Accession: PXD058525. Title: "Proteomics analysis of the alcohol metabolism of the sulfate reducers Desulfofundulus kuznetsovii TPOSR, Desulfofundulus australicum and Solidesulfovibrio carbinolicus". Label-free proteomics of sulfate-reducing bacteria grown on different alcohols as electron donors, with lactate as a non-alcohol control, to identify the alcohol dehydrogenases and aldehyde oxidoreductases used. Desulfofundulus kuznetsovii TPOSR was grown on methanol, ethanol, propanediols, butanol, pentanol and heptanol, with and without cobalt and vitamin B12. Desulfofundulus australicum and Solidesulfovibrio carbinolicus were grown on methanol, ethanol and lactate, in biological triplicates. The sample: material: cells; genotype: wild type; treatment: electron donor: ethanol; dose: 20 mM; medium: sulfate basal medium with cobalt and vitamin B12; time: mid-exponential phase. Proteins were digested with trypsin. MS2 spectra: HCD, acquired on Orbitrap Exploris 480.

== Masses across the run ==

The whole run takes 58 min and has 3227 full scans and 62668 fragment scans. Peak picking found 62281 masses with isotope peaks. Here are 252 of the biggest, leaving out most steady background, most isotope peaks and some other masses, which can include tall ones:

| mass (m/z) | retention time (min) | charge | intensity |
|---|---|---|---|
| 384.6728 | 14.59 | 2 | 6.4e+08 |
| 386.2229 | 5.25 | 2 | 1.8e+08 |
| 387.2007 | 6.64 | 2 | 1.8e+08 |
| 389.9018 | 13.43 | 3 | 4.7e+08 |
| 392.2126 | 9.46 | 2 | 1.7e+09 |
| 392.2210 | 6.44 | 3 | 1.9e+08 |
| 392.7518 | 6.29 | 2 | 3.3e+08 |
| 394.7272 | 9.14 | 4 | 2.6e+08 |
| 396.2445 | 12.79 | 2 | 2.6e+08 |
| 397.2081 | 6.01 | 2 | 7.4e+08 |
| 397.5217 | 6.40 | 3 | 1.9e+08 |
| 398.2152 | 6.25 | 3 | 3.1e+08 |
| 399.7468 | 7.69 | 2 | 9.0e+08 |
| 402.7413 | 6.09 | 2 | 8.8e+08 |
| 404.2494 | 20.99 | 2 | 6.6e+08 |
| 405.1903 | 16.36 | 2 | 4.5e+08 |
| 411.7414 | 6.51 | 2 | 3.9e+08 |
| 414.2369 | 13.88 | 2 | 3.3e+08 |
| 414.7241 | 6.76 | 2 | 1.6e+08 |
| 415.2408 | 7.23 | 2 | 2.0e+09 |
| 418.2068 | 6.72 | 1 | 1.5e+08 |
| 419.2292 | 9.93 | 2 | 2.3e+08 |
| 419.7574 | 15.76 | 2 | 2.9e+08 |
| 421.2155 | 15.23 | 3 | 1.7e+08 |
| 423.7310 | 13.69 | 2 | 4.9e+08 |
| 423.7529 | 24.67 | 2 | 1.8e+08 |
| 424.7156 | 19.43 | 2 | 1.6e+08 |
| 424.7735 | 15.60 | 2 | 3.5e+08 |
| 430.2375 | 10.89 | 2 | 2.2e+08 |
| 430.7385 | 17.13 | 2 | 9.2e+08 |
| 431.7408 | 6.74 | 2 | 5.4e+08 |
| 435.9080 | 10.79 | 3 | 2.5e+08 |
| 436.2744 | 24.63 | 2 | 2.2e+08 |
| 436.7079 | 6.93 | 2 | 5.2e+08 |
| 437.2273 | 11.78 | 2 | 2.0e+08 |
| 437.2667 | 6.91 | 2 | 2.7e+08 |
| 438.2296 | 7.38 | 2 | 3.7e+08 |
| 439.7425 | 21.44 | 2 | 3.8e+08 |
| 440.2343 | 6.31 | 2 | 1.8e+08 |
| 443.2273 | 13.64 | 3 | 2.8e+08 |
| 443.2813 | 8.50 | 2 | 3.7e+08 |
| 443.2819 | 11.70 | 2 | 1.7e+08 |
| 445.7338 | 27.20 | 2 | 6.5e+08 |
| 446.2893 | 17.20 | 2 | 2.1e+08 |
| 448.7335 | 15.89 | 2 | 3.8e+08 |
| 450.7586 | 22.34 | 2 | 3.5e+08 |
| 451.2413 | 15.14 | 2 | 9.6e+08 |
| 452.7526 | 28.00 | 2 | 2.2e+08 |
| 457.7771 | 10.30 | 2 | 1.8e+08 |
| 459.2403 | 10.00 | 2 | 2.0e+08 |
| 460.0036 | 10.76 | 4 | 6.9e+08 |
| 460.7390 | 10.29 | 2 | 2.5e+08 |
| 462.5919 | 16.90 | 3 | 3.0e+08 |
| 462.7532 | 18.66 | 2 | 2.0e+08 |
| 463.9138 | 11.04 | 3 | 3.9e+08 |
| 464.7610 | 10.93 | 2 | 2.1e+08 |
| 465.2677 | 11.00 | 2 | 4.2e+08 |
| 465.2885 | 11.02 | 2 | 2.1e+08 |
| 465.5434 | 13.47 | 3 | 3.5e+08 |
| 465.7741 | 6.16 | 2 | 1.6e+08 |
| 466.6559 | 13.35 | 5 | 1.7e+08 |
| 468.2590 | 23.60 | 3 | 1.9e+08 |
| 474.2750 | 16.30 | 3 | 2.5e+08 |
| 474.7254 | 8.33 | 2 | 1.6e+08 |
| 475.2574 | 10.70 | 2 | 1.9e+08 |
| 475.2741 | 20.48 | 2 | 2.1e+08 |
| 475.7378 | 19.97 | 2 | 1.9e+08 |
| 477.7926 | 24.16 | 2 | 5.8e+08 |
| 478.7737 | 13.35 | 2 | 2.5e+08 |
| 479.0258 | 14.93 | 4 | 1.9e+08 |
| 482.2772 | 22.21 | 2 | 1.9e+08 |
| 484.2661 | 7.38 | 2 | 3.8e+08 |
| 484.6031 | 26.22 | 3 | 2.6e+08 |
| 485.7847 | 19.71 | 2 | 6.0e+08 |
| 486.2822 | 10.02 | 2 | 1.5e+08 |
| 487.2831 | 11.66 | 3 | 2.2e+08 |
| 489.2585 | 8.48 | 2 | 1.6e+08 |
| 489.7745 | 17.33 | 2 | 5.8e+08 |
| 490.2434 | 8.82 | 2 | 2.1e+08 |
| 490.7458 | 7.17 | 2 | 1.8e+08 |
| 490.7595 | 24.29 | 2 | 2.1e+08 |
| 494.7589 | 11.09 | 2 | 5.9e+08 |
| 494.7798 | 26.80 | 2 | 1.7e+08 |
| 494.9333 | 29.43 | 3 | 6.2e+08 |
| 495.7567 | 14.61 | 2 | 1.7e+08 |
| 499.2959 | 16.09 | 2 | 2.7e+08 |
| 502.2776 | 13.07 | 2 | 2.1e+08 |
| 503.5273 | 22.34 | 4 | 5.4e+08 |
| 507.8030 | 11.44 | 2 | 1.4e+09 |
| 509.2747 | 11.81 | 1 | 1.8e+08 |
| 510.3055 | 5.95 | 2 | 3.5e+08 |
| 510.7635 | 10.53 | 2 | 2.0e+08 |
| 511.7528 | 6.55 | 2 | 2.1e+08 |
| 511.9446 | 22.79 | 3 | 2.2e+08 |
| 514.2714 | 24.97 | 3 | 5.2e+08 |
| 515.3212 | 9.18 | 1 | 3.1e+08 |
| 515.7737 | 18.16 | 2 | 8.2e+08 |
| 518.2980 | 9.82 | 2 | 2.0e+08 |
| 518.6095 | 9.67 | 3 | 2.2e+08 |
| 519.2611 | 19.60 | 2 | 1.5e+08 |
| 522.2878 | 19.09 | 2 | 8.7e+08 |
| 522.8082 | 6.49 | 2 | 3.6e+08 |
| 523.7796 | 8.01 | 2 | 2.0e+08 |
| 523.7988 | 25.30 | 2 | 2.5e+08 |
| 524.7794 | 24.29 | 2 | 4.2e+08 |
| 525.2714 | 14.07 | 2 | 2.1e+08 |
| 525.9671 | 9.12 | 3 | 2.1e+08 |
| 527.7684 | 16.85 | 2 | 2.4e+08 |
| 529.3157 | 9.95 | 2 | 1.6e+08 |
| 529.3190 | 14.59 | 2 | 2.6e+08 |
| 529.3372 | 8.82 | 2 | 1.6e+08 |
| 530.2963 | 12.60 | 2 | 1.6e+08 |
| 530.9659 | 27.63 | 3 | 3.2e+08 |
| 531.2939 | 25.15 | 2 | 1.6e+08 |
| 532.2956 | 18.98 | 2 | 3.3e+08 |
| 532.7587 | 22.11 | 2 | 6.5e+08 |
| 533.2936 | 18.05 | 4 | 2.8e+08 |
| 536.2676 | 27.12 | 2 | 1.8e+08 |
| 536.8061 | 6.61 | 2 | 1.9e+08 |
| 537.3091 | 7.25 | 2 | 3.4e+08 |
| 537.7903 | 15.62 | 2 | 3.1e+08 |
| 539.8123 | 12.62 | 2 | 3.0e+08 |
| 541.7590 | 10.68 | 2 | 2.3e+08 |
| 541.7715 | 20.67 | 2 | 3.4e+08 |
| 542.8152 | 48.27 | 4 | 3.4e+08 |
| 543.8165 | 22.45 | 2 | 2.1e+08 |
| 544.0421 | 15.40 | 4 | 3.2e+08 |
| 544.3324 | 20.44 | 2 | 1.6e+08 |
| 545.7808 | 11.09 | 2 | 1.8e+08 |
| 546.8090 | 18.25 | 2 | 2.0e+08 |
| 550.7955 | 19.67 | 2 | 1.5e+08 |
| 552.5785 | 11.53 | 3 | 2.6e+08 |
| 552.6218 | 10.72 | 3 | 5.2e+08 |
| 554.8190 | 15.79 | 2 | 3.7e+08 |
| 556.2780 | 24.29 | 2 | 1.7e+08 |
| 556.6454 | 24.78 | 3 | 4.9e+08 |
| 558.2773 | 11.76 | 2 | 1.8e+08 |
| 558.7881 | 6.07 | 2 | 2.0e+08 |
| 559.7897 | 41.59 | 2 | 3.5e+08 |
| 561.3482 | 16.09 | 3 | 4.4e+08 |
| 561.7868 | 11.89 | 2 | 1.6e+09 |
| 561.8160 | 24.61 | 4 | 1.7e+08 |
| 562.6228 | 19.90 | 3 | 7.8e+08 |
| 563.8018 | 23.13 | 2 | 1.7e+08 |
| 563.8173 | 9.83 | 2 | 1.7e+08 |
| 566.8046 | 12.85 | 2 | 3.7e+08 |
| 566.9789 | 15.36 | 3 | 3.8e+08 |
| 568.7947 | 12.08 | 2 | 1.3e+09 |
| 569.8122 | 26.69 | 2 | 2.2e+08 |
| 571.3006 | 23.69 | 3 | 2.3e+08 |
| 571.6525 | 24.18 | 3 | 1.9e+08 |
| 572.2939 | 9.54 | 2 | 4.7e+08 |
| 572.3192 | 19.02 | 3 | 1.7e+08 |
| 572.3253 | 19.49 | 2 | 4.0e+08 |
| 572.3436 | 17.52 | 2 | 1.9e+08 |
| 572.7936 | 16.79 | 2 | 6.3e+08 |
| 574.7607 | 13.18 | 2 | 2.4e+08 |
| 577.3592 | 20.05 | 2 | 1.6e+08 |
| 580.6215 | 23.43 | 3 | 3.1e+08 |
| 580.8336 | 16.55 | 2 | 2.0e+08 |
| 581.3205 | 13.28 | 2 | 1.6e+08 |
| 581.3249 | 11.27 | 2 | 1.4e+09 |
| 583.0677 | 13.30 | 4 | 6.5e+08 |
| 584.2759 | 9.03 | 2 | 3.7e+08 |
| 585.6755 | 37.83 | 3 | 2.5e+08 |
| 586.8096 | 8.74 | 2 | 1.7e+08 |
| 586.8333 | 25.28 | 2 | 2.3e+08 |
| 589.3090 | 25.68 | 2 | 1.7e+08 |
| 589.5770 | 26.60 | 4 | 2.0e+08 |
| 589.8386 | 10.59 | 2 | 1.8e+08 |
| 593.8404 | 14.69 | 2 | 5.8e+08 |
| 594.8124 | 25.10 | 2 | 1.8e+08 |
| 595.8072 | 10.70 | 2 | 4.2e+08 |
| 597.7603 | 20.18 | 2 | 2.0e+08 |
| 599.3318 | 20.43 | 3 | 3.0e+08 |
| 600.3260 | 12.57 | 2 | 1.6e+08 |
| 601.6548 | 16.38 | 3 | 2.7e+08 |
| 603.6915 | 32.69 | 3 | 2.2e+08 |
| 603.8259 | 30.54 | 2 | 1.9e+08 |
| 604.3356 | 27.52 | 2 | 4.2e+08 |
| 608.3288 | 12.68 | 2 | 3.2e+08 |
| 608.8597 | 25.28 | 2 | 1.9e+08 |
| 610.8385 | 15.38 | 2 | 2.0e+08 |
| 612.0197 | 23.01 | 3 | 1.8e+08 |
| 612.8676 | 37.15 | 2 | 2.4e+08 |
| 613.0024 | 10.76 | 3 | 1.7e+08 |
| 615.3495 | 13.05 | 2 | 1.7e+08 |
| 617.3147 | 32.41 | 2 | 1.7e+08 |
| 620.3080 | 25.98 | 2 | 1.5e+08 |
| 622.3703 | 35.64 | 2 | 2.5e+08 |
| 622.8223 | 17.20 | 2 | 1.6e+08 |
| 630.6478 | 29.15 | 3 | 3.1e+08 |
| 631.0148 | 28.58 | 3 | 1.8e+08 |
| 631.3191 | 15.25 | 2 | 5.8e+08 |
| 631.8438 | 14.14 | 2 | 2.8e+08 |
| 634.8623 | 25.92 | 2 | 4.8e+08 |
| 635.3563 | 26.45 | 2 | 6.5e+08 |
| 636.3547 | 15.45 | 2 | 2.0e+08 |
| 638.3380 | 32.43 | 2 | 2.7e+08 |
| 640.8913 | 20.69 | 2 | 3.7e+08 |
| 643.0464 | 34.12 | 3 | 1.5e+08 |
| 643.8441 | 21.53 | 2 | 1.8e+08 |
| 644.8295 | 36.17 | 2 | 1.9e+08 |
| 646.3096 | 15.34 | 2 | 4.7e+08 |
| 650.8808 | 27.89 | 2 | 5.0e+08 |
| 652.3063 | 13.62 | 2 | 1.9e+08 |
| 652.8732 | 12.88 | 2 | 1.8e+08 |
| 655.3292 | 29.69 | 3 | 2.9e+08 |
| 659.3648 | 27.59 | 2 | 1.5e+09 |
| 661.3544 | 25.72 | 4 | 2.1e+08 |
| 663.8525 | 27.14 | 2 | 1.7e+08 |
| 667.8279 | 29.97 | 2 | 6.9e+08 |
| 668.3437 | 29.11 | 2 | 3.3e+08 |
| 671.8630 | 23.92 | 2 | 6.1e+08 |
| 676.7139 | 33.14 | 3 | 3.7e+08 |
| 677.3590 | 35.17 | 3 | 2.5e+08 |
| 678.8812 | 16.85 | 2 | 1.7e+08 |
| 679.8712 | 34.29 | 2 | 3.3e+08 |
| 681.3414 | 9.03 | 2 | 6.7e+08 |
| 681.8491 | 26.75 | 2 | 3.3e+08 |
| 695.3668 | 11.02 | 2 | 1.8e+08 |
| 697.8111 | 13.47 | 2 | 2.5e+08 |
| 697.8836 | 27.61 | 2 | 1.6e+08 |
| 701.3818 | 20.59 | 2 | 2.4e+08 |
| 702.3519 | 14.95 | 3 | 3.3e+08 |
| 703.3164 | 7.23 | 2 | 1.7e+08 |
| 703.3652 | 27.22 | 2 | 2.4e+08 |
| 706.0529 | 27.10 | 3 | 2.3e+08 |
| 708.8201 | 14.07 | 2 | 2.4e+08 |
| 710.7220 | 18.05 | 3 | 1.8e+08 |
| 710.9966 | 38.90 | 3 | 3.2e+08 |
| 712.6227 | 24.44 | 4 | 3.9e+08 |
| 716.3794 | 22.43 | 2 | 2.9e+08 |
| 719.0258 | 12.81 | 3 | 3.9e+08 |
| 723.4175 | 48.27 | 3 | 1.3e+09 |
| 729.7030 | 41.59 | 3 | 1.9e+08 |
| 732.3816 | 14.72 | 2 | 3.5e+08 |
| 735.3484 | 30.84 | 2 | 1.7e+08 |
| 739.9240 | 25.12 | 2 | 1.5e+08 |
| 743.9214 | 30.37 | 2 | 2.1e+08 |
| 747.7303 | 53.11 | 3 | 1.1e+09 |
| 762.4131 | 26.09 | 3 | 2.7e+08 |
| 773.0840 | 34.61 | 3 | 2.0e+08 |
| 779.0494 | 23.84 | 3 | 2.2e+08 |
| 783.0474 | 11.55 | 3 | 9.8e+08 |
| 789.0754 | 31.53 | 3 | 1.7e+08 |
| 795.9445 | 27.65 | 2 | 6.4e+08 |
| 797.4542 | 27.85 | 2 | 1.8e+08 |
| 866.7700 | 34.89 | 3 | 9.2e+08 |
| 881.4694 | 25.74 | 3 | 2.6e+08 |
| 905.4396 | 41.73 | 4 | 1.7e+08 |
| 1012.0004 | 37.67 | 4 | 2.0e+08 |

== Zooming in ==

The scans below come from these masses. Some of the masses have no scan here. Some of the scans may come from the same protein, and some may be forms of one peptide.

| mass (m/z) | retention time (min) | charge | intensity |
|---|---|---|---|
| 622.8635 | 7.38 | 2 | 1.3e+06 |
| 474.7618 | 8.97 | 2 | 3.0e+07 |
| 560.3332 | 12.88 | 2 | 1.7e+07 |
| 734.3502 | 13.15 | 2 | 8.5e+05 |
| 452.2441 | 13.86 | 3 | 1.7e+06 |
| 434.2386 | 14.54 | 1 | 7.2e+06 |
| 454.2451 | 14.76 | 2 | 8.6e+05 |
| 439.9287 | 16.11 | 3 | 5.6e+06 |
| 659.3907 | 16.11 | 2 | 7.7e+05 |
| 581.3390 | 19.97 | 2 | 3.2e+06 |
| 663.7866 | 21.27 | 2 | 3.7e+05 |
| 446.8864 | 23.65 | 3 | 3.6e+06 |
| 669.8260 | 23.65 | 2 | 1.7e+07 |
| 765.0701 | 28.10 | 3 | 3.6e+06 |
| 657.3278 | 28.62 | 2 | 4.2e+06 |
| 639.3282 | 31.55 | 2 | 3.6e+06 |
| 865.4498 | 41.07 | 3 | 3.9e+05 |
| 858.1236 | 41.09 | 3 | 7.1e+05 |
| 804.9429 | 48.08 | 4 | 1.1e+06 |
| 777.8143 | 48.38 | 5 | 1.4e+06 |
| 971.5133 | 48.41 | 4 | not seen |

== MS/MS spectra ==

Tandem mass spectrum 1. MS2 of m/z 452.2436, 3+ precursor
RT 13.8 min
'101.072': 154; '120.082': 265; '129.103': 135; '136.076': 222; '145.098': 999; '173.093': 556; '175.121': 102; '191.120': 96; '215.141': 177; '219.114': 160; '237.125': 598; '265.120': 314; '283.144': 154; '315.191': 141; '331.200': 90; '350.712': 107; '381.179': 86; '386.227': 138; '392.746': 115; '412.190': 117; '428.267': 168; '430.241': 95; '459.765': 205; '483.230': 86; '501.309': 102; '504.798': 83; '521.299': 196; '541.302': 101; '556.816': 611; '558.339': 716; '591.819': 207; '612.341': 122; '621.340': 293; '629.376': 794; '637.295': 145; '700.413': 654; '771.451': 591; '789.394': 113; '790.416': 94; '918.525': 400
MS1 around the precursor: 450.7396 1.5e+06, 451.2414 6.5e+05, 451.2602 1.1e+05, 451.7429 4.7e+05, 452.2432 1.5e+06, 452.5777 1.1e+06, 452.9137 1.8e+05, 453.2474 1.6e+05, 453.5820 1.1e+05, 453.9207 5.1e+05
Shortlist: {"TATYFAAAGTRPK": "99%"}
Protein: Nitroreductase (C3Y92_12535, A0A4P6HLE3, Solidesulfovibrio carbinolicus)
Interpreted peaks: 145.098 is a2; 629.376 is y6; 558.339 is y5; 700.413 is y7; 237.125 is internal TY-CO; 771.451 is y8; 173.093 is b2; 918.525 is y9; 265.120 is internal TY; 120.082 is imm. F; 136.076 is imm. Y; 591.819 is y11++; 459.765 is y9++; 219.114 is internal FA; 637.295 is b6-H2O; 315.191 is y6++; 386.227 is y8++; 129.103 is y1-H2O; 612.341 is y6-NH3; 412.190 is internal TYF; 350.712 is y7++; 501.309 is y4; 541.302 is y10++; 191.120 is internal FA-CO; 483.230 is internal ATYF

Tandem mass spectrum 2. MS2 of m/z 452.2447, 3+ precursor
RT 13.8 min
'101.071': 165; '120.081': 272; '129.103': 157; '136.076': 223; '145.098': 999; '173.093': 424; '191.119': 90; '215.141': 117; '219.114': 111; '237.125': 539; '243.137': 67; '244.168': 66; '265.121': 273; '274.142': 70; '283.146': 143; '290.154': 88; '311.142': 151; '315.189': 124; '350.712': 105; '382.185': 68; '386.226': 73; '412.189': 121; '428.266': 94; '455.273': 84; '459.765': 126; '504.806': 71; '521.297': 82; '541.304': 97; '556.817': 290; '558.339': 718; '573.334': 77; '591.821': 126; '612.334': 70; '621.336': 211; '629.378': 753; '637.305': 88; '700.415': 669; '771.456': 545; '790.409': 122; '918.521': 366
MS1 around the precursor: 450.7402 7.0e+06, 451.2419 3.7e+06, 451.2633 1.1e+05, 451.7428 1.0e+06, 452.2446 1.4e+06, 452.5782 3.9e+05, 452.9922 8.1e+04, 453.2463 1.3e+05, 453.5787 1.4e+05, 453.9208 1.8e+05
Same precursor as scan 1 and at about the same time. Shared peaks include that scan's y6++, y7, y7++, y8, y8++, y9, y9++ and y11++.
Shortlist: {"TATYFAAAGTRPK": "99%"}
Protein: Nitroreductase (C3Y92_12535, A0A4P6HLE3, Solidesulfovibrio carbinolicus)
Interpreted peaks: 145.098 is a2; 629.378 is y6; 558.339 is y5; 700.415 is y7; 771.456 is y8; 237.125 is internal TY-CO; 173.093 is b2; 918.521 is y9; 265.121 is internal TY; 120.081 is imm. F; 136.076 is imm. Y; 129.103 is y1-H2O; 311.142 is internal YF; 283.146 is internal YF-CO; 459.765 is y9++; 591.821 is y11++; 315.189 is y6++; 412.189 is internal TYF; 219.114 is internal FA; 350.712 is y7++; 191.119 is internal FA-CO; 637.305 is b6-H2O; 290.154 is internal FAA; 386.226 is y8++; 274.142 is b3; 244.168 is y2

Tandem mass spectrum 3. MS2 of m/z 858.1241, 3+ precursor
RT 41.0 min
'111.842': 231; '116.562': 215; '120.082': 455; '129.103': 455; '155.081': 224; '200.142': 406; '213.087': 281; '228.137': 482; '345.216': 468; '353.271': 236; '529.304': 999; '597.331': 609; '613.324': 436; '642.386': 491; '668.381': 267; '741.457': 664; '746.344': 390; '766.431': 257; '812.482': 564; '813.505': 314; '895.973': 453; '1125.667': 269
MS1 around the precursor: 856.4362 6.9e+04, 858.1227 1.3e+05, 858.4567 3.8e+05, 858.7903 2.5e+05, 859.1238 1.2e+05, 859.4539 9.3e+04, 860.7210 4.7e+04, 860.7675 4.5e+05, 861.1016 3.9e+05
Shortlist: {"NITVNAVAPGFVETDMTAVLPDAVK": "90%"}
Protein: 3-oxoacyl-[acyl-carrier-protein] reductase (fabG, A0A4P6HGW4, Solidesulfovibrio carbinolicus)
Interpreted peaks: 529.304 is y5; 741.457 is y7; 812.482 is y8; 642.386 is y6; 228.137 is b2; 120.082 is imm. F; 129.103 is y1-H2O; 613.324 is b6; 200.142 is a2; 213.087 is internal PD; 155.081 is internal PG

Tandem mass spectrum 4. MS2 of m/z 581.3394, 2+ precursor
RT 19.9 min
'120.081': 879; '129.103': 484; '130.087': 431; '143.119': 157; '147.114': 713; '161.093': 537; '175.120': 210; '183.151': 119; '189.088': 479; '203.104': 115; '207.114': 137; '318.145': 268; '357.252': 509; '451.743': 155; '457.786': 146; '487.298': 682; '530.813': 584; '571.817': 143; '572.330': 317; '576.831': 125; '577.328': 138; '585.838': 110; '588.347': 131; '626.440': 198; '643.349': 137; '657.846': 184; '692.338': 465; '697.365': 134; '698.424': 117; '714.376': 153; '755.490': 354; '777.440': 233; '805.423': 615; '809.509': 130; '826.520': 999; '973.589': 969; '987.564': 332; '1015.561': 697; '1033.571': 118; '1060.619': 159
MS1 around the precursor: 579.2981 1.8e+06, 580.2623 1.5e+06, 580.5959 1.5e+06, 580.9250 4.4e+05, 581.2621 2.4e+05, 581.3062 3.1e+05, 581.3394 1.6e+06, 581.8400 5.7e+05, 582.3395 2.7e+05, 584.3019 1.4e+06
Shortlist: {"TSFAERIPLK": "99%"}
Protein: 3-oxoacyl-[acyl-carrier-protein] reductase (fabG, A0A4P6HGW4, Solidesulfovibrio carbinolicus)
Interpreted peaks: 826.520 is y7; 973.589 is y8; 120.081 is imm. F; 147.114 is y1; 1015.561 is b9; 487.298 is y8++; 805.423 is b7; 530.813 is y9++; 161.093 is a2; 357.252 is y3; 129.103 is y1-H2O; 189.088 is b2; 692.338 is b6; 130.087 is y1-NH3; 755.490 is y6; 987.564 is a9; 572.330 is parent-H2O++; 318.145 is b3-H2O; 626.440 is y5; 1060.619 is y9; 451.743 is b8++

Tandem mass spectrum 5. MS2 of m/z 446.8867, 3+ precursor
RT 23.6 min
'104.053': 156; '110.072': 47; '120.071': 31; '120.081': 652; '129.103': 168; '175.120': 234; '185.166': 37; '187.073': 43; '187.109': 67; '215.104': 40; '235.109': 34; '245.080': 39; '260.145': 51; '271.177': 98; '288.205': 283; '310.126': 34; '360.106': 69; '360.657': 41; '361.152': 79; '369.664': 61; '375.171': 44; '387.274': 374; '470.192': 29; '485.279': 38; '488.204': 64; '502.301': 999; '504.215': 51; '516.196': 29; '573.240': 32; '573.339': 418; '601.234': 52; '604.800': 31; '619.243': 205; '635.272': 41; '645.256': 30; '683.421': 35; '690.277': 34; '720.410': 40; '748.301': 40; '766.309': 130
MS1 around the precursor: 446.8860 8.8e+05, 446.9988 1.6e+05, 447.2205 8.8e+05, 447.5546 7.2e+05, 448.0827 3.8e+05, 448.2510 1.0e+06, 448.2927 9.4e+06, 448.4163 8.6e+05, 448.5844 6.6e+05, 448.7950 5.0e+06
Shortlist: {"MKDEDFADVIR": "98%"}
Protein: 3-oxoacyl-[acyl-carrier-protein] reductase (fabG, A0A4P6HGW4, Solidesulfovibrio carbinolicus)
Interpreted peaks: 502.301 is y4; 120.081 is imm. F; 573.339 is y5; 387.274 is y3; 288.205 is y2; 175.120 is y1; 619.243 is b5; 104.053 is imm. M; 766.309 is b6; 271.177 is y2-NH3; 360.106 is internal DED; 187.109 is internal DV-CO; 488.204 is internal KDED; 601.234 is b5-H2O; 504.215 is b4; 260.145 is b2; 375.171 is b3; 187.073 is internal AD; 215.104 is internal DV; 748.301 is b6-H2O; 720.410 is y6; 245.080 is internal DE; 485.279 is y4-NH3; 310.126 is b5++

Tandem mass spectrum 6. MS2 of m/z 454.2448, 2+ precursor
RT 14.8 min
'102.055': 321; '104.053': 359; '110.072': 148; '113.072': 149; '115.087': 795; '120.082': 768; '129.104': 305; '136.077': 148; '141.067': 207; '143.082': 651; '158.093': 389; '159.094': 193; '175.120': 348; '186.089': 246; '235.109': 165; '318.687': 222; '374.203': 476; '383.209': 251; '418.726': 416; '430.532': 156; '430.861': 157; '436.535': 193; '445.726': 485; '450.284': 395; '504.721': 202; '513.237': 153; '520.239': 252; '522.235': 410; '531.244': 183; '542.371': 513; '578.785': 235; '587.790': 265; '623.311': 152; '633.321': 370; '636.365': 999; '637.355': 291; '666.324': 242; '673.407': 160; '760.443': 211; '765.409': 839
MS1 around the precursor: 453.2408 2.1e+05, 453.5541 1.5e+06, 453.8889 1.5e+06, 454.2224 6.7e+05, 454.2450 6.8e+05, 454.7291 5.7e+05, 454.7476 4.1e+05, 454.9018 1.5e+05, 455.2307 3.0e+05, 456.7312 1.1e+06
Shortlist: {"AAEWFRK": "95%"}
Protein: Sel1 repeat family protein (C3Y92_06720, A0A4P6HKC2, Solidesulfovibrio carbinolicus)
Interpreted peaks: 636.365 is y4; 765.409 is y5; 115.087 is a2; 120.082 is imm. F; 143.082 is b2; 374.203 is y5-H2O++; 418.726 is y6++; 450.284 is y3; 102.055 is imm. E; 129.104 is y1-H2O; 383.209 is y5++; 318.687 is y4++; 159.094 is imm. W

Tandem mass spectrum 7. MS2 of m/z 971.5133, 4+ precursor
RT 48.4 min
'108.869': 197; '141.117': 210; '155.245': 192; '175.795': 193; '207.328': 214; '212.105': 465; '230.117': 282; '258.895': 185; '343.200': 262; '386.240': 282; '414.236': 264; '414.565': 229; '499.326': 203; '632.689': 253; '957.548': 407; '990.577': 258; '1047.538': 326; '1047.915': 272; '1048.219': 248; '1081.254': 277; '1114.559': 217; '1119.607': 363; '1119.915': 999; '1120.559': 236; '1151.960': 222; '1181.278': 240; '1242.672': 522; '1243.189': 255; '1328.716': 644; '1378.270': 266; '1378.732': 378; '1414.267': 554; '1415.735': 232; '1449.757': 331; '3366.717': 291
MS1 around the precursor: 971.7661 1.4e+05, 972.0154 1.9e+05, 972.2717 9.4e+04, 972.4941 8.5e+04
Shortlist: {"ASALALDTGDAAAVTAFFAEHFKGVDLHVLVNNAGITR": "60%", "other": "40%"}
Protein: 3-oxoacyl-[acyl-carrier-protein] reductase (fabG, A0A4P6HGW4, Solidesulfovibrio carbinolicus), if the peptide is right
Interpreted peaks: 1328.716 is y24++; 1242.672 is y22++; 212.105 is b3-H2O; 957.548 is y9; 1047.538 is y30+++; 3366.717 is b33; 230.117 is b3; 386.240 is a5; 1081.254 is y31+++; 1378.270 is y25++; 414.236 is b5; 343.200 is b4

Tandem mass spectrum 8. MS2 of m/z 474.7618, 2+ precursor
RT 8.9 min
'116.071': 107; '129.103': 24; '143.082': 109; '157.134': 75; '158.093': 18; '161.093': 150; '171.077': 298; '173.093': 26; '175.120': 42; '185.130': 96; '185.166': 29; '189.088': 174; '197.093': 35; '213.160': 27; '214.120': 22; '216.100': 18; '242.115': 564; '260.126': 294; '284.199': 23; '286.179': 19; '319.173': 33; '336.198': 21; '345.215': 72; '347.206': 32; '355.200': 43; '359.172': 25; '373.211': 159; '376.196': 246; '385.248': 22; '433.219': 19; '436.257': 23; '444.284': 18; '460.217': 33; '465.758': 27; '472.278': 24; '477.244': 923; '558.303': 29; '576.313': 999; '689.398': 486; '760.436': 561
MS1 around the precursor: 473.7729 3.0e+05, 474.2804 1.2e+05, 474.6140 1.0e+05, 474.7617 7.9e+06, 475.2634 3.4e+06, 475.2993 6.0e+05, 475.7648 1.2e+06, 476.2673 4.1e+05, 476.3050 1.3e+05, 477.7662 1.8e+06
Shortlist: {"STALVTGGSR": "99%"}
Protein: 3-oxoacyl-[acyl-carrier-protein] reductase (fabG, A0A4P6HGW4, Solidesulfovibrio carbinolicus)
Interpreted peaks: 576.313 is y6; 477.244 is y5; 242.115 is b3-H2O; 760.436 is y8; 689.398 is y7; 171.077 is b2-H2O; 260.126 is b3; 376.196 is y4; 189.088 is b2; 373.211 is b4; 161.093 is a2; 185.130 is internal AL; 157.134 is internal AL-CO; 345.215 is a4; 355.200 is b4-H2O; 175.120 is y1; 460.217 is y5-NH3; 319.173 is y3; 185.166 is internal LV-CO; 558.303 is y6-H2O; 213.160 is internal LV; 465.758 is parent-H2O++; 173.093 is internal TA; 359.172 is y4-NH3; 472.278 is b5; 284.199 is internal ALV; 385.248 is internal TALV; 336.198 is y7-H2O++; 286.179 is internal TAL; 158.093 is y1-NH3; 444.284 is a5; 216.100 is internal TGG

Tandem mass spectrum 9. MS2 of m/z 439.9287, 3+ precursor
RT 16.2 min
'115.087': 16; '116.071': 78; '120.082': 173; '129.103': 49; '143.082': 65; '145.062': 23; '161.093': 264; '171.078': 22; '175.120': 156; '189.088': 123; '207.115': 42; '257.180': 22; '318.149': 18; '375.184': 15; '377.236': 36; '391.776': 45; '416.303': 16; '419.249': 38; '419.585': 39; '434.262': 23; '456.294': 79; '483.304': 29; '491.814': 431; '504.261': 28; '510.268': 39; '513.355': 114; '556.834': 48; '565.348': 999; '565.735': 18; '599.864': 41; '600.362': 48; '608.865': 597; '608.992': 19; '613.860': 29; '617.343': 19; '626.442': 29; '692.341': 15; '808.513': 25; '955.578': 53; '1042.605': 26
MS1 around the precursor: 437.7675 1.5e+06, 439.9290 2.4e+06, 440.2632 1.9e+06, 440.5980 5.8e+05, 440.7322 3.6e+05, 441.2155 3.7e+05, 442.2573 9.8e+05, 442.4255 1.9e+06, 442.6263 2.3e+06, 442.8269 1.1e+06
Compared with scan 4, the neutral mass is about 156.10 Da heavier. Shared peaks include scan 4's b2 and b6. Shifted by that mass, divided by the ion's charge: scan 4's y3 to 513.355 (y4 here), y8++ to 565.348 (y9++ here), y9++ to 608.865 (y10++ here).
Shortlist: {"TSFAERIPLKR": "99%"}
Protein: 3-oxoacyl-[acyl-carrier-protein] reductase (fabG, A0A4P6HGW4, Solidesulfovibrio carbinolicus)
Interpreted peaks: 565.348 is y9++; 608.865 is y10++; 491.814 is y8++; 161.093 is a2; 120.082 is imm. F; 175.120 is y1; 189.088 is b2; 513.355 is y4; 456.294 is y7++; 556.834 is y9-NH3++; 600.362 is y10-H2O++ iso1; 391.776 is y6++; 599.864 is y10-H2O++; 377.236 is y9+++; 483.304 is y8-NH3++; 626.442 is y5; 504.261 is internal FAER; 171.078 is b2-H2O; 257.180 is y4++; 318.149 is b3-H2O; 416.303 is y3; 692.341 is b6

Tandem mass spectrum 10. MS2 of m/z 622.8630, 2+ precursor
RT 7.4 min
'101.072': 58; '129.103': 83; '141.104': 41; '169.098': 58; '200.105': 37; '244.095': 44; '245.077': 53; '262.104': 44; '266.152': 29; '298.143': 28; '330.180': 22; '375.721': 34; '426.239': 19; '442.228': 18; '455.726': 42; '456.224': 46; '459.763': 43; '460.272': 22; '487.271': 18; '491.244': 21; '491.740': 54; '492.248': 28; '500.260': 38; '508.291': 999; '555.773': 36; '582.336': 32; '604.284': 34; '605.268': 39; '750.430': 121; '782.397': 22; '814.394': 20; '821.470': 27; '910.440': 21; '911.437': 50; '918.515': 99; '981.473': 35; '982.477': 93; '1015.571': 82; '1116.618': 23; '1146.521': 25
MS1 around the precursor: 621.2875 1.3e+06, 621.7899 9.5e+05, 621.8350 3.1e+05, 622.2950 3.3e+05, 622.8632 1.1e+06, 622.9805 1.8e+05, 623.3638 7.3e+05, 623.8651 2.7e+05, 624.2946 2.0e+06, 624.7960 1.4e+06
Shortlist: {"KTPPAPAPAAAPR": "99%"}
Protein: Sel1 repeat family protein (C3Y92_06720, A0A4P6HKC2, Solidesulfovibrio carbinolicus)
Interpreted peaks: 508.291 is y11++; 750.430 is y8; 918.515 is y10; 1015.571 is y11; 169.098 is internal PA; 459.763 is y10++; 141.104 is internal PA-CO; 375.721 is y8++; 582.336 is y6; 266.152 is internal PPA; 821.470 is y9; 1116.618 is y12; 487.271 is b11++

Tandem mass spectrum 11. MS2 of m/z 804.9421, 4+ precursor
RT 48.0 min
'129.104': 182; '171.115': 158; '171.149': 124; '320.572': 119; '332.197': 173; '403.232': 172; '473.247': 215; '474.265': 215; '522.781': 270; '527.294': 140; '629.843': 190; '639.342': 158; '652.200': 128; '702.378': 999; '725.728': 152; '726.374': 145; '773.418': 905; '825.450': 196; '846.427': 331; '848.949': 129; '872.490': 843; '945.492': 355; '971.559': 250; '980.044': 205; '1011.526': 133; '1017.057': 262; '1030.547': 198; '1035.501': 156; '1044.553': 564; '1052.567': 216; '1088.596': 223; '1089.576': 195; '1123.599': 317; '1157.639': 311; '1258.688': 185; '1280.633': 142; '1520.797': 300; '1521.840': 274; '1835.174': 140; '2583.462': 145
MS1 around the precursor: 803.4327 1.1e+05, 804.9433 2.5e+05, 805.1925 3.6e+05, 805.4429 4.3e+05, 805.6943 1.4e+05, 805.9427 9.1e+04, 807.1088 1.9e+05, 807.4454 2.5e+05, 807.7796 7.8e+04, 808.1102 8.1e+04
Shortlist: {"RLAADGFDVVITYVSKPEAAAAVVADIAAAGGK": "99%"}
Protein: 3-oxoacyl-[acyl-carrier-protein] reductase (fabG, A0A4P6HGW4, Solidesulfovibrio carbinolicus)
Interpreted peaks: 702.378 is y8; 773.418 is y9; 872.490 is y10; 1044.553 is b10; 945.492 is b9; 846.427 is b8; 1123.599 is b22++; 1157.639 is b11; 1520.797 is b14; 1521.840 is y32-H2O++; 522.781 is b10++; 1017.057 is b19++; 971.559 is y11; 1052.567 is b20++; 473.247 is b9++; 474.265 is y6; 980.044 is y21++; 1030.547 is y22++; 629.843 is b12++; 1258.688 is b12; 129.104 is y1-H2O; 332.197 is y4; 403.232 is y5; 171.115 is b3++; 725.728 is b21+++; 527.294 is b5; 848.949 is y19++

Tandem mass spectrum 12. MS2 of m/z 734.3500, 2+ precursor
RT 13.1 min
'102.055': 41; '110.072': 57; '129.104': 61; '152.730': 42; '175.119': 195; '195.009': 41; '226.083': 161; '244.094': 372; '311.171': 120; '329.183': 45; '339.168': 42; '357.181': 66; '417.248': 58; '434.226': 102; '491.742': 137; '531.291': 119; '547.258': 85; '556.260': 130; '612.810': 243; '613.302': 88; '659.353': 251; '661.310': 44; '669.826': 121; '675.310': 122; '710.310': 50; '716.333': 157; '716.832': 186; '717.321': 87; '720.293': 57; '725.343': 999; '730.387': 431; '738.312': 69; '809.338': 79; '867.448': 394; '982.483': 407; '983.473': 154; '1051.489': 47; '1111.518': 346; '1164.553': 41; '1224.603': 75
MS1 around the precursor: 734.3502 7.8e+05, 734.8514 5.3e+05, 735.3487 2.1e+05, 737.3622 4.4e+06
Shortlist: {"ENIEDHAQNLER": "99%"}
Protein: histidine kinase (C3Y92_05330, A0A4P6HJP8, Solidesulfovibrio carbinolicus)
Interpreted peaks: 725.343 is parent-H2O++; 730.387 is y6; 982.483 is y8; 867.448 is y7; 244.094 is b2; 1111.518 is y9; 659.353 is y5; 612.810 is y10++; 175.119 is y1; 226.083 is b2-H2O; 491.742 is y8++; 556.260 is y9++; 669.826 is y11++; 531.291 is y4; 434.226 is y7++; 547.258 is y9-H2O++; 809.338 is b7; 1224.603 is y10; 738.312 is b6; 357.181 is b3; 417.248 is y3; 110.072 is imm. H; 720.293 is b6-H2O; 710.310 is a6; 329.183 is a3; 661.310 is y11-NH3++; 339.168 is b3-H2O; 102.055 is a1

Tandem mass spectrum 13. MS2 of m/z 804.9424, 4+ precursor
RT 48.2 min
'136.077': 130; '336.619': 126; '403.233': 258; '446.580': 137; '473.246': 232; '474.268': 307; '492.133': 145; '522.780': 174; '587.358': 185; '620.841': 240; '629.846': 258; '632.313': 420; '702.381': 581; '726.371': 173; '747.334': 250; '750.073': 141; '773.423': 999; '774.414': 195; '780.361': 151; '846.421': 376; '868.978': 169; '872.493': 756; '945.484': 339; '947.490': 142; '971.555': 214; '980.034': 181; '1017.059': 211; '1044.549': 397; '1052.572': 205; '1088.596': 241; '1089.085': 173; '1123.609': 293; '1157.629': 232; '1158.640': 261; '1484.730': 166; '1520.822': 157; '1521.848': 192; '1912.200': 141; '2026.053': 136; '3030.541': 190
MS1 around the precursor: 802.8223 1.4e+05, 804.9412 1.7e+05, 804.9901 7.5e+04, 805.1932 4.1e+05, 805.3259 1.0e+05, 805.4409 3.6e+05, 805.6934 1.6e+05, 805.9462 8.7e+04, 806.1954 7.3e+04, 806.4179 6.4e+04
Same precursor as scan 11 and at about the same time. Recurring here: scan 11's b22++, y5, y6, y8, y9, y10, y11 and y21++.
Shortlist: {"RLAADGFDVVITYVSKPEAAAAVVADIAAAGGK": "90%"}
Protein: 3-oxoacyl-[acyl-carrier-protein] reductase (fabG, A0A4P6HGW4, Solidesulfovibrio carbinolicus)
Interpreted peaks: 773.423 is y9; 872.493 is y10; 702.381 is y8; 1044.549 is b10; 846.421 is b8; 945.484 is b9; 474.268 is y6; 1123.609 is b22++; 1158.640 is b11 iso1; 629.846 is b12++; 403.233 is y5; 620.841 is b12-H2O++; 473.246 is b9++; 1157.629 is b11; 971.555 is y11; 1017.059 is b19++; 1052.572 is b20++; 1521.848 is y32-H2O++; 587.358 is y7; 980.034 is y21++; 522.780 is b10++; 1520.822 is b14; 136.077 is imm. Y

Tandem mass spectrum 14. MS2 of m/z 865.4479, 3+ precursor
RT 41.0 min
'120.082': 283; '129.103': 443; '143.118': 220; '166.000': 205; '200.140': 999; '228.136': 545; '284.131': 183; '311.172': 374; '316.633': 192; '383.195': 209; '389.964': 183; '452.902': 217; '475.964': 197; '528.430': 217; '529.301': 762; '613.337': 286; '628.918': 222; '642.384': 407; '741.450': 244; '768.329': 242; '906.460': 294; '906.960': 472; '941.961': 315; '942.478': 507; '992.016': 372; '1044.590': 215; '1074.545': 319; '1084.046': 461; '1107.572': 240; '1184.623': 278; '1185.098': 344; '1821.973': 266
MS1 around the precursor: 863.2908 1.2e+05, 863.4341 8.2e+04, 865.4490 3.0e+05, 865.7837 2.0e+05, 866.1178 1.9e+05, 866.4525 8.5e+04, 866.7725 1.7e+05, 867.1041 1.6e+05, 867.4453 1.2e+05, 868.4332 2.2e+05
Shortlist: {"NITVNAVAPGFVETDMTAVLPDAVK and a sodium ion in place of a proton (+21.982 Da), position not fixed by the fragments": "40%", "other": "60%"}
Protein: 3-oxoacyl-[acyl-carrier-protein] reductase (fabG, A0A4P6HGW4, Solidesulfovibrio carbinolicus), if the peptide is right
Interpreted peaks: 200.140 is a2; 529.301 is y5; 228.136 is b2; 906.960 is y17++ iso1; 1084.046 is y21++; 129.103 is y1-H2O; 642.384 is y6; 311.172 is b3-H2O; 941.961 is y18++; 906.460 is y17++; 613.337 is b6; 120.082 is imm. F; 741.450 is y7; 1044.590 is y10; 383.195 is internal PDAV

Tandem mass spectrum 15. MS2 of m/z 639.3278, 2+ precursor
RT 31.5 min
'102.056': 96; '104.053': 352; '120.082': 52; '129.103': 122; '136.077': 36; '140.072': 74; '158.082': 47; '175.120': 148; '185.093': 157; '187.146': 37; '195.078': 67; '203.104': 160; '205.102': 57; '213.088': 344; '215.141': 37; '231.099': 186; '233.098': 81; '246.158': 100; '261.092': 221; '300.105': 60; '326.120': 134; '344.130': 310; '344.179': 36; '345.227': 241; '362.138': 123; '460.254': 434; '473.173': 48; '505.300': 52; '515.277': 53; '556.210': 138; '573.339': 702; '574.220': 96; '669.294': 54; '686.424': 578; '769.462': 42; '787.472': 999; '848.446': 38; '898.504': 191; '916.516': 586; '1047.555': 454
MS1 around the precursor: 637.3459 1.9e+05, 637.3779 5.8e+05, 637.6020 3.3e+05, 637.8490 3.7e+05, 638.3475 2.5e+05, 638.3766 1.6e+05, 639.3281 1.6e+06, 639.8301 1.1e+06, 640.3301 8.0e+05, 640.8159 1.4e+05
Shortlist: {"ETMETLLDVAR": "99%"}
Protein: Nitroreductase (C3Y92_12535, A0A4P6HLE3, Solidesulfovibrio carbinolicus)
Interpreted peaks: 787.472 is y7; 573.339 is y5; 916.516 is y8; 686.424 is y6; 1047.555 is y9; 460.254 is y4; 104.053 is imm. M; 213.088 is b2-H2O; 344.130 is b3-H2O; 345.227 is y3; 261.092 is internal ME; 898.504 is y8-H2O; 231.099 is b2; 203.104 is a2; 175.120 is y1; 362.138 is b3; 246.158 is y2; 102.056 is a1; 574.220 is b5-H2O; 233.098 is internal TM; 205.102 is internal TM-CO; 515.277 is y9-H2O++; 473.173 is b4-H2O; 769.462 is y7-H2O; 187.146 is internal TL-CO; 215.141 is internal TL

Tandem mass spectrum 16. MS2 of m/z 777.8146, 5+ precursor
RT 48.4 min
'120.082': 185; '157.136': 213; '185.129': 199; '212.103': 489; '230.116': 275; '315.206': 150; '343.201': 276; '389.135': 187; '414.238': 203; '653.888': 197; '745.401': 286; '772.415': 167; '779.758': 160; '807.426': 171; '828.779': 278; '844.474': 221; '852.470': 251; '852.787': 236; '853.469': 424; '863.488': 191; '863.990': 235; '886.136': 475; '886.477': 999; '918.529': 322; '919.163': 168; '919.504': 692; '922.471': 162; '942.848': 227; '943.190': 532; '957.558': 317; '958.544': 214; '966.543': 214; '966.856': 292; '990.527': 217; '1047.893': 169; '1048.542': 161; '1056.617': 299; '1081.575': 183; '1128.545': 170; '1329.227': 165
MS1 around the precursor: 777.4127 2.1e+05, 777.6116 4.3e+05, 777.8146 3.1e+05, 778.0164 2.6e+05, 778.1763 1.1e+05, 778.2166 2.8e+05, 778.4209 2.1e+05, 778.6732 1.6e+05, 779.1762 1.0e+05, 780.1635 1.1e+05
Shortlist: {"ASALALDTGDAAAVTAFFAEHFKGVDLHVLVNNAGITR at M+2": "90%"}
Protein: 3-oxoacyl-[acyl-carrier-protein] reductase (fabG, A0A4P6HGW4, Solidesulfovibrio carbinolicus)
Interpreted peaks: 886.477 is y24+++ iso1; 919.504 is y25+++ iso1; 943.190 is y26+++ iso1; 212.103 is b3-H2O; 886.136 is y24+++; 918.529 is y17-NH3++; 957.558 is y9; 1056.617 is y10; 745.401 is y7; 828.779 is y22+++; 343.201 is b4; 230.116 is b3; 852.470 is y23+++; 942.848 is y26+++; 844.474 is y8; 966.543 is y27+++; 157.136 is internal AL-CO; 414.238 is b5; 185.129 is internal AL; 653.888 is y12++; 389.135 is internal DTGD; 120.082 is imm. F; 1128.545 is b13; 919.163 is y25+++; 779.758 is y21+++; 315.206 is a4

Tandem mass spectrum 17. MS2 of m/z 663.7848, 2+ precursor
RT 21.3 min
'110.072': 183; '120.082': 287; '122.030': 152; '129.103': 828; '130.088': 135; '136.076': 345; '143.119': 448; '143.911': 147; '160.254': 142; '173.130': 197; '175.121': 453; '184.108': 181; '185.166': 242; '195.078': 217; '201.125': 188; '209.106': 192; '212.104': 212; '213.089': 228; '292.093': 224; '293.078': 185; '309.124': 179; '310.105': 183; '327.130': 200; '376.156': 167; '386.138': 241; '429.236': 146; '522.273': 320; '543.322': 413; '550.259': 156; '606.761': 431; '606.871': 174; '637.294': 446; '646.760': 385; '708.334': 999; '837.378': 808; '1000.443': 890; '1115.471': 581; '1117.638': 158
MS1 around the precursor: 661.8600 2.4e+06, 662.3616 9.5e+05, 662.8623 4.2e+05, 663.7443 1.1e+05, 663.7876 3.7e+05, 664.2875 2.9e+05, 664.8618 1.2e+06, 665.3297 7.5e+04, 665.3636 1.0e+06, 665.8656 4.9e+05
Shortlist: {"NPDYEADAFER": "99%"}
Protein: histidine kinase (C3Y92_05330, A0A4P6HJP8, Solidesulfovibrio carbinolicus)
Interpreted peaks: 708.334 is y6; 1000.443 is y8; 837.378 is y7; 1115.471 is y9; 175.121 is y1; 637.294 is y5; 606.761 is y10++; 136.076 is imm. Y; 522.273 is y4; 120.082 is imm. F; 213.089 is internal PD; 195.078 is b2-NH3; 212.104 is b2; 327.130 is b3; 310.105 is b3-NH3; 184.108 is a2; 309.124 is b3-H2O

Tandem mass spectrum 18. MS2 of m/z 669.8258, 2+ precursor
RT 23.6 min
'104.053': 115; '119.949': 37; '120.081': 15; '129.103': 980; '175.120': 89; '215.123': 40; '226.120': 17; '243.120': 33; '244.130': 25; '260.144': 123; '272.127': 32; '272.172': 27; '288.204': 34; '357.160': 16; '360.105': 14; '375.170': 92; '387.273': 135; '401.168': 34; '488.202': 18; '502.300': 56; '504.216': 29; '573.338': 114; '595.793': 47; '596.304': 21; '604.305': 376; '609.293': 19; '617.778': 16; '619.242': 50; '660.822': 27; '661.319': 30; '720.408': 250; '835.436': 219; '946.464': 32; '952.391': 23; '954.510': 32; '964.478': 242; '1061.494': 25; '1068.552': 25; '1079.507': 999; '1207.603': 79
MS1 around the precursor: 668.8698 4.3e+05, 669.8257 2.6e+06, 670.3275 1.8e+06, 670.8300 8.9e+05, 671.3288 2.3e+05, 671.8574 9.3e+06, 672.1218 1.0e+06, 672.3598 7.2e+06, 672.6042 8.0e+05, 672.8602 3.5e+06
Same neutral mass as scan 5, in a different charge state and at about the same time. Recurring here: scan 5's b4, b5, y1, y2, y3, y4, y5 and y6.
Shortlist: {"MKDEDFADVIR": "99%"}
Protein: 3-oxoacyl-[acyl-carrier-protein] reductase (fabG, A0A4P6HGW4, Solidesulfovibrio carbinolicus)
Interpreted peaks: 1079.507 is y9; 604.305 is y10++; 720.408 is y6; 964.478 is y8; 835.436 is y7; 387.273 is y3; 260.144 is b2; 104.053 is imm. M; 573.338 is y5; 375.170 is b3; 175.120 is y1; 1207.603 is y10; 502.300 is y4; 619.242 is b5; 595.793 is y10-NH3++; 288.204 is y2; 243.120 is b2-NH3; 946.464 is y8-H2O; 661.319 is parent-H2O++ iso1; 504.216 is b4; 660.822 is parent-H2O++; 244.130 is internal KD; 1061.494 is y9-H2O; 488.202 is internal KDED; 357.160 is b3-H2O; 120.081 is imm. F; 360.105 is internal DED

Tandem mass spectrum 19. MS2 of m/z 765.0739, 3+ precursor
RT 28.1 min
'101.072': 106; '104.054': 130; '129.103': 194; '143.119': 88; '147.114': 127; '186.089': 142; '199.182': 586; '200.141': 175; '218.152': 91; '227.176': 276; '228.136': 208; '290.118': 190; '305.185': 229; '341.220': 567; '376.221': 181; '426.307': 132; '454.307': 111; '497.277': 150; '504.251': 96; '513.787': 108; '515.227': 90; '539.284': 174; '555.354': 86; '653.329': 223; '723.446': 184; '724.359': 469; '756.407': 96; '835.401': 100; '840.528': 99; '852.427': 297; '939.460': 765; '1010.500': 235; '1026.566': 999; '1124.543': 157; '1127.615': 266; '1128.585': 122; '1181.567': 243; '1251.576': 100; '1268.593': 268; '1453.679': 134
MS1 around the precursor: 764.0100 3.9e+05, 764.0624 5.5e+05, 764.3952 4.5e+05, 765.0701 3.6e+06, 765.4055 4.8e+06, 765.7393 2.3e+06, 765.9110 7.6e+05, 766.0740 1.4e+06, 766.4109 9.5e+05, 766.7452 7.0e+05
Shortlist: {"IINITSVVGQSGNASQANYASAK": "90%"}
Protein: 3-oxoacyl-[acyl-carrier-protein] reductase (fabG, A0A4P6HGW4, Solidesulfovibrio carbinolicus)
Interpreted peaks: 939.460 is y9; 199.182 is a2; 341.220 is b3; 852.427 is y8; 227.176 is b2; 1268.593 is y13; 1181.567 is y12; 1010.500 is y10; 305.185 is y3; 653.329 is y6; 228.136 is internal IN; 129.103 is y1-H2O; 723.446 is b7-H2O; 376.221 is y4; 200.141 is y2-H2O; 539.284 is y5; 1124.543 is y11; 186.089 is internal GQ; 1453.679 is y15; 147.114 is y1; 454.307 is b4; 101.072 is imm. Q; 1251.576 is y13-NH3; 835.401 is y8-NH3; 840.528 is b8; 218.152 is y2; 555.354 is b5

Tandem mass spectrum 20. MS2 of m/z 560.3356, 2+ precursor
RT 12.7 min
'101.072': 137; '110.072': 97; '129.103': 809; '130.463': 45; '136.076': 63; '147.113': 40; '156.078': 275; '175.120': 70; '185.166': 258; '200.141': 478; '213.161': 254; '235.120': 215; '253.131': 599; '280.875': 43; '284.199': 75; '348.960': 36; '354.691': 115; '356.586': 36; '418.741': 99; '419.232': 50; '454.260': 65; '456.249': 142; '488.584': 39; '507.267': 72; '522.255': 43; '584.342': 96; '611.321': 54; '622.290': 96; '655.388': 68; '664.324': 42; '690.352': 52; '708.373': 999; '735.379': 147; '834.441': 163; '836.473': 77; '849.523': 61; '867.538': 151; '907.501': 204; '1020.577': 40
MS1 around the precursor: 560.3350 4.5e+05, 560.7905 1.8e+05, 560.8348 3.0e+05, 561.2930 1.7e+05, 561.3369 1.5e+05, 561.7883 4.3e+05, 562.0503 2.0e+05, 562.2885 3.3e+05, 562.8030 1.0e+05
Shortlist: {"VLKAAVTDFR": "20%", "VLAKAVTDFR": "10%", "other": "70%"}
Protein: Fe-S oxidoreductase (SAMN02745218_02313, A0A1M5BU73, Desulfofundulus australicus), if the peptide is right
Interpreted peaks (first sequence): 708.373 is y6; 185.166 is a2; 213.161 is b2; 907.501 is y8; 354.691 is y6++; 175.120 is y1; 454.260 is y8++; 690.352 is y6-H2O; 1020.577 is y9

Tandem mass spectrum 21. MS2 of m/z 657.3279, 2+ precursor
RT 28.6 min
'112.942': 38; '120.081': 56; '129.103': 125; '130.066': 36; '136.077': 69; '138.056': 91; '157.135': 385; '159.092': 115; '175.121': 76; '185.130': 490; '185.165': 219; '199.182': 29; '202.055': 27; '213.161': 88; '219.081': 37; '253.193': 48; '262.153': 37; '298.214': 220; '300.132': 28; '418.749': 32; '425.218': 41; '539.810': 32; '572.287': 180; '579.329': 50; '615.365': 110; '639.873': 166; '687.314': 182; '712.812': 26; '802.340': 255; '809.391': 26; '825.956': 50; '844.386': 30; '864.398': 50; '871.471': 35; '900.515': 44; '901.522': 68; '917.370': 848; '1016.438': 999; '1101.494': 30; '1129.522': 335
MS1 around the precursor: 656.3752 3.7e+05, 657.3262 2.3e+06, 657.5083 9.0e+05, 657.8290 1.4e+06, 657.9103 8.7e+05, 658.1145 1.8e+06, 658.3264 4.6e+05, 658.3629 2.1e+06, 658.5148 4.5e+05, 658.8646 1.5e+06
Shortlist: {"ALIVDDDFYSR": "99%"}
Protein: Response regulator (C3Y92_01895, A0A4P6HJS3, Solidesulfovibrio carbinolicus)
Interpreted peaks: 1016.438 is y8; 917.370 is y7; 185.130 is b2; 157.135 is a2; 1129.522 is y9; 802.340 is y6; 298.214 is b3; 185.165 is internal IV-CO; 687.314 is y5; 572.287 is y4; 213.161 is internal IV; 175.121 is y1; 136.077 is imm. Y; 120.081 is imm. F; 425.218 is y3; 262.153 is y2

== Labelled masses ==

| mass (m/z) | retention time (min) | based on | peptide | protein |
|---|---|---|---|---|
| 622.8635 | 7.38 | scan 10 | KTPPAPAPAAAPR | Sel1 repeat family protein (A0A4P6HKC2) |
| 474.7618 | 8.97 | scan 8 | STALVTGGSR | fabG |
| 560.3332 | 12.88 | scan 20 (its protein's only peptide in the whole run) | VLKAAVTDFR (only a guess) | Fe-S oxidoreductase (A0A1M5BU73), if the peptide is right (rests on one peptide) |
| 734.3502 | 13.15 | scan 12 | ENIEDHAQNLER | histidine kinase (A0A4P6HJP8) |
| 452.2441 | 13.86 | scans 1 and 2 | TATYFAAAGTRPK | Nitroreductase (A0A4P6HLE3) |
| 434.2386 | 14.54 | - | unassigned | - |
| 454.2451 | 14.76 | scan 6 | AAEWFRK | Sel1 repeat family protein (A0A4P6HKC2) |
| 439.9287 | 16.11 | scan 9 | TSFAERIPLKR | fabG |
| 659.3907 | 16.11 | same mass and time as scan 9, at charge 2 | TSFAERIPLKR | fabG |
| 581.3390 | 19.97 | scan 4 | TSFAERIPLK | fabG |
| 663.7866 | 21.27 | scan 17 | NPDYEADAFER | histidine kinase (A0A4P6HJP8) |
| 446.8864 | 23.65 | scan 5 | MKDEDFADVIR | fabG |
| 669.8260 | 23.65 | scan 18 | MKDEDFADVIR | fabG |
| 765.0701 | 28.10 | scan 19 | IINITSVVGQSGNASQANYASAK | fabG |
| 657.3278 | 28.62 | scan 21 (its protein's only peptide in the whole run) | ALIVDDDFYSR | Response regulator (A0A4P6HJS3) (rests on one peptide) |
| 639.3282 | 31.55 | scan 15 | ETMETLLDVAR | Nitroreductase (A0A4P6HLE3) |
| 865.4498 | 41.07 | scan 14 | NITVNAVAPGFVETDMTAVLPDAVK plus a sodium ion in place of a proton (+21.982 Da), site not determined (only a guess) | fabG, if the peptide is right |
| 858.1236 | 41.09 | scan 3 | NITVNAVAPGFVETDMTAVLPDAVK | fabG |
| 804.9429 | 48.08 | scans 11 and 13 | RLAADGFDVVITYVSKPEAAAAVVADIAAAGGK | fabG |
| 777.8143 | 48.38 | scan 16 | ASALALDTGDAAAVTAFFAEHFKGVDLHVLVNNAGITR at M+2 | fabG |
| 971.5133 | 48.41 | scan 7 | ASALALDTGDAAAVTAFFAEHFKGVDLHVLVNNAGITR (uncertain) | fabG, if the peptide is right |

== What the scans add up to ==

- Scans 1, 2 and 15: 2 peptides of Nitroreductase (C3Y92_12535, A0A4P6HLE3, Solidesulfovibrio carbinolicus). These scans cover residues 101-111 and 140-152 of its 260 residues.
- Scans 3, 4, 5, 8, 9, 11, 13, 16, 18 and 19: 8 peptides of 3-oxoacyl-[acyl-carrier-protein] reductase (fabG, A0A4P6HGW4, Solidesulfovibrio carbinolicus). These scans cover residues 2-11, 20-90, 97-107, 132-154 and 172-207 of its 242 residues. Scans 7 and 14 may belong here too.
- Scans 6 and 10: 2 peptides of Sel1 repeat family protein (C3Y92_06720, A0A4P6HKC2, Solidesulfovibrio carbinolicus). These scans cover residues 85-91 and 208-220 of its 223 residues.
- Scans 12 and 17: 2 peptides of histidine kinase (C3Y92_05330, A0A4P6HJP8, Solidesulfovibrio carbinolicus). These scans cover residues 110-120 and 291-302 of its 806 residues.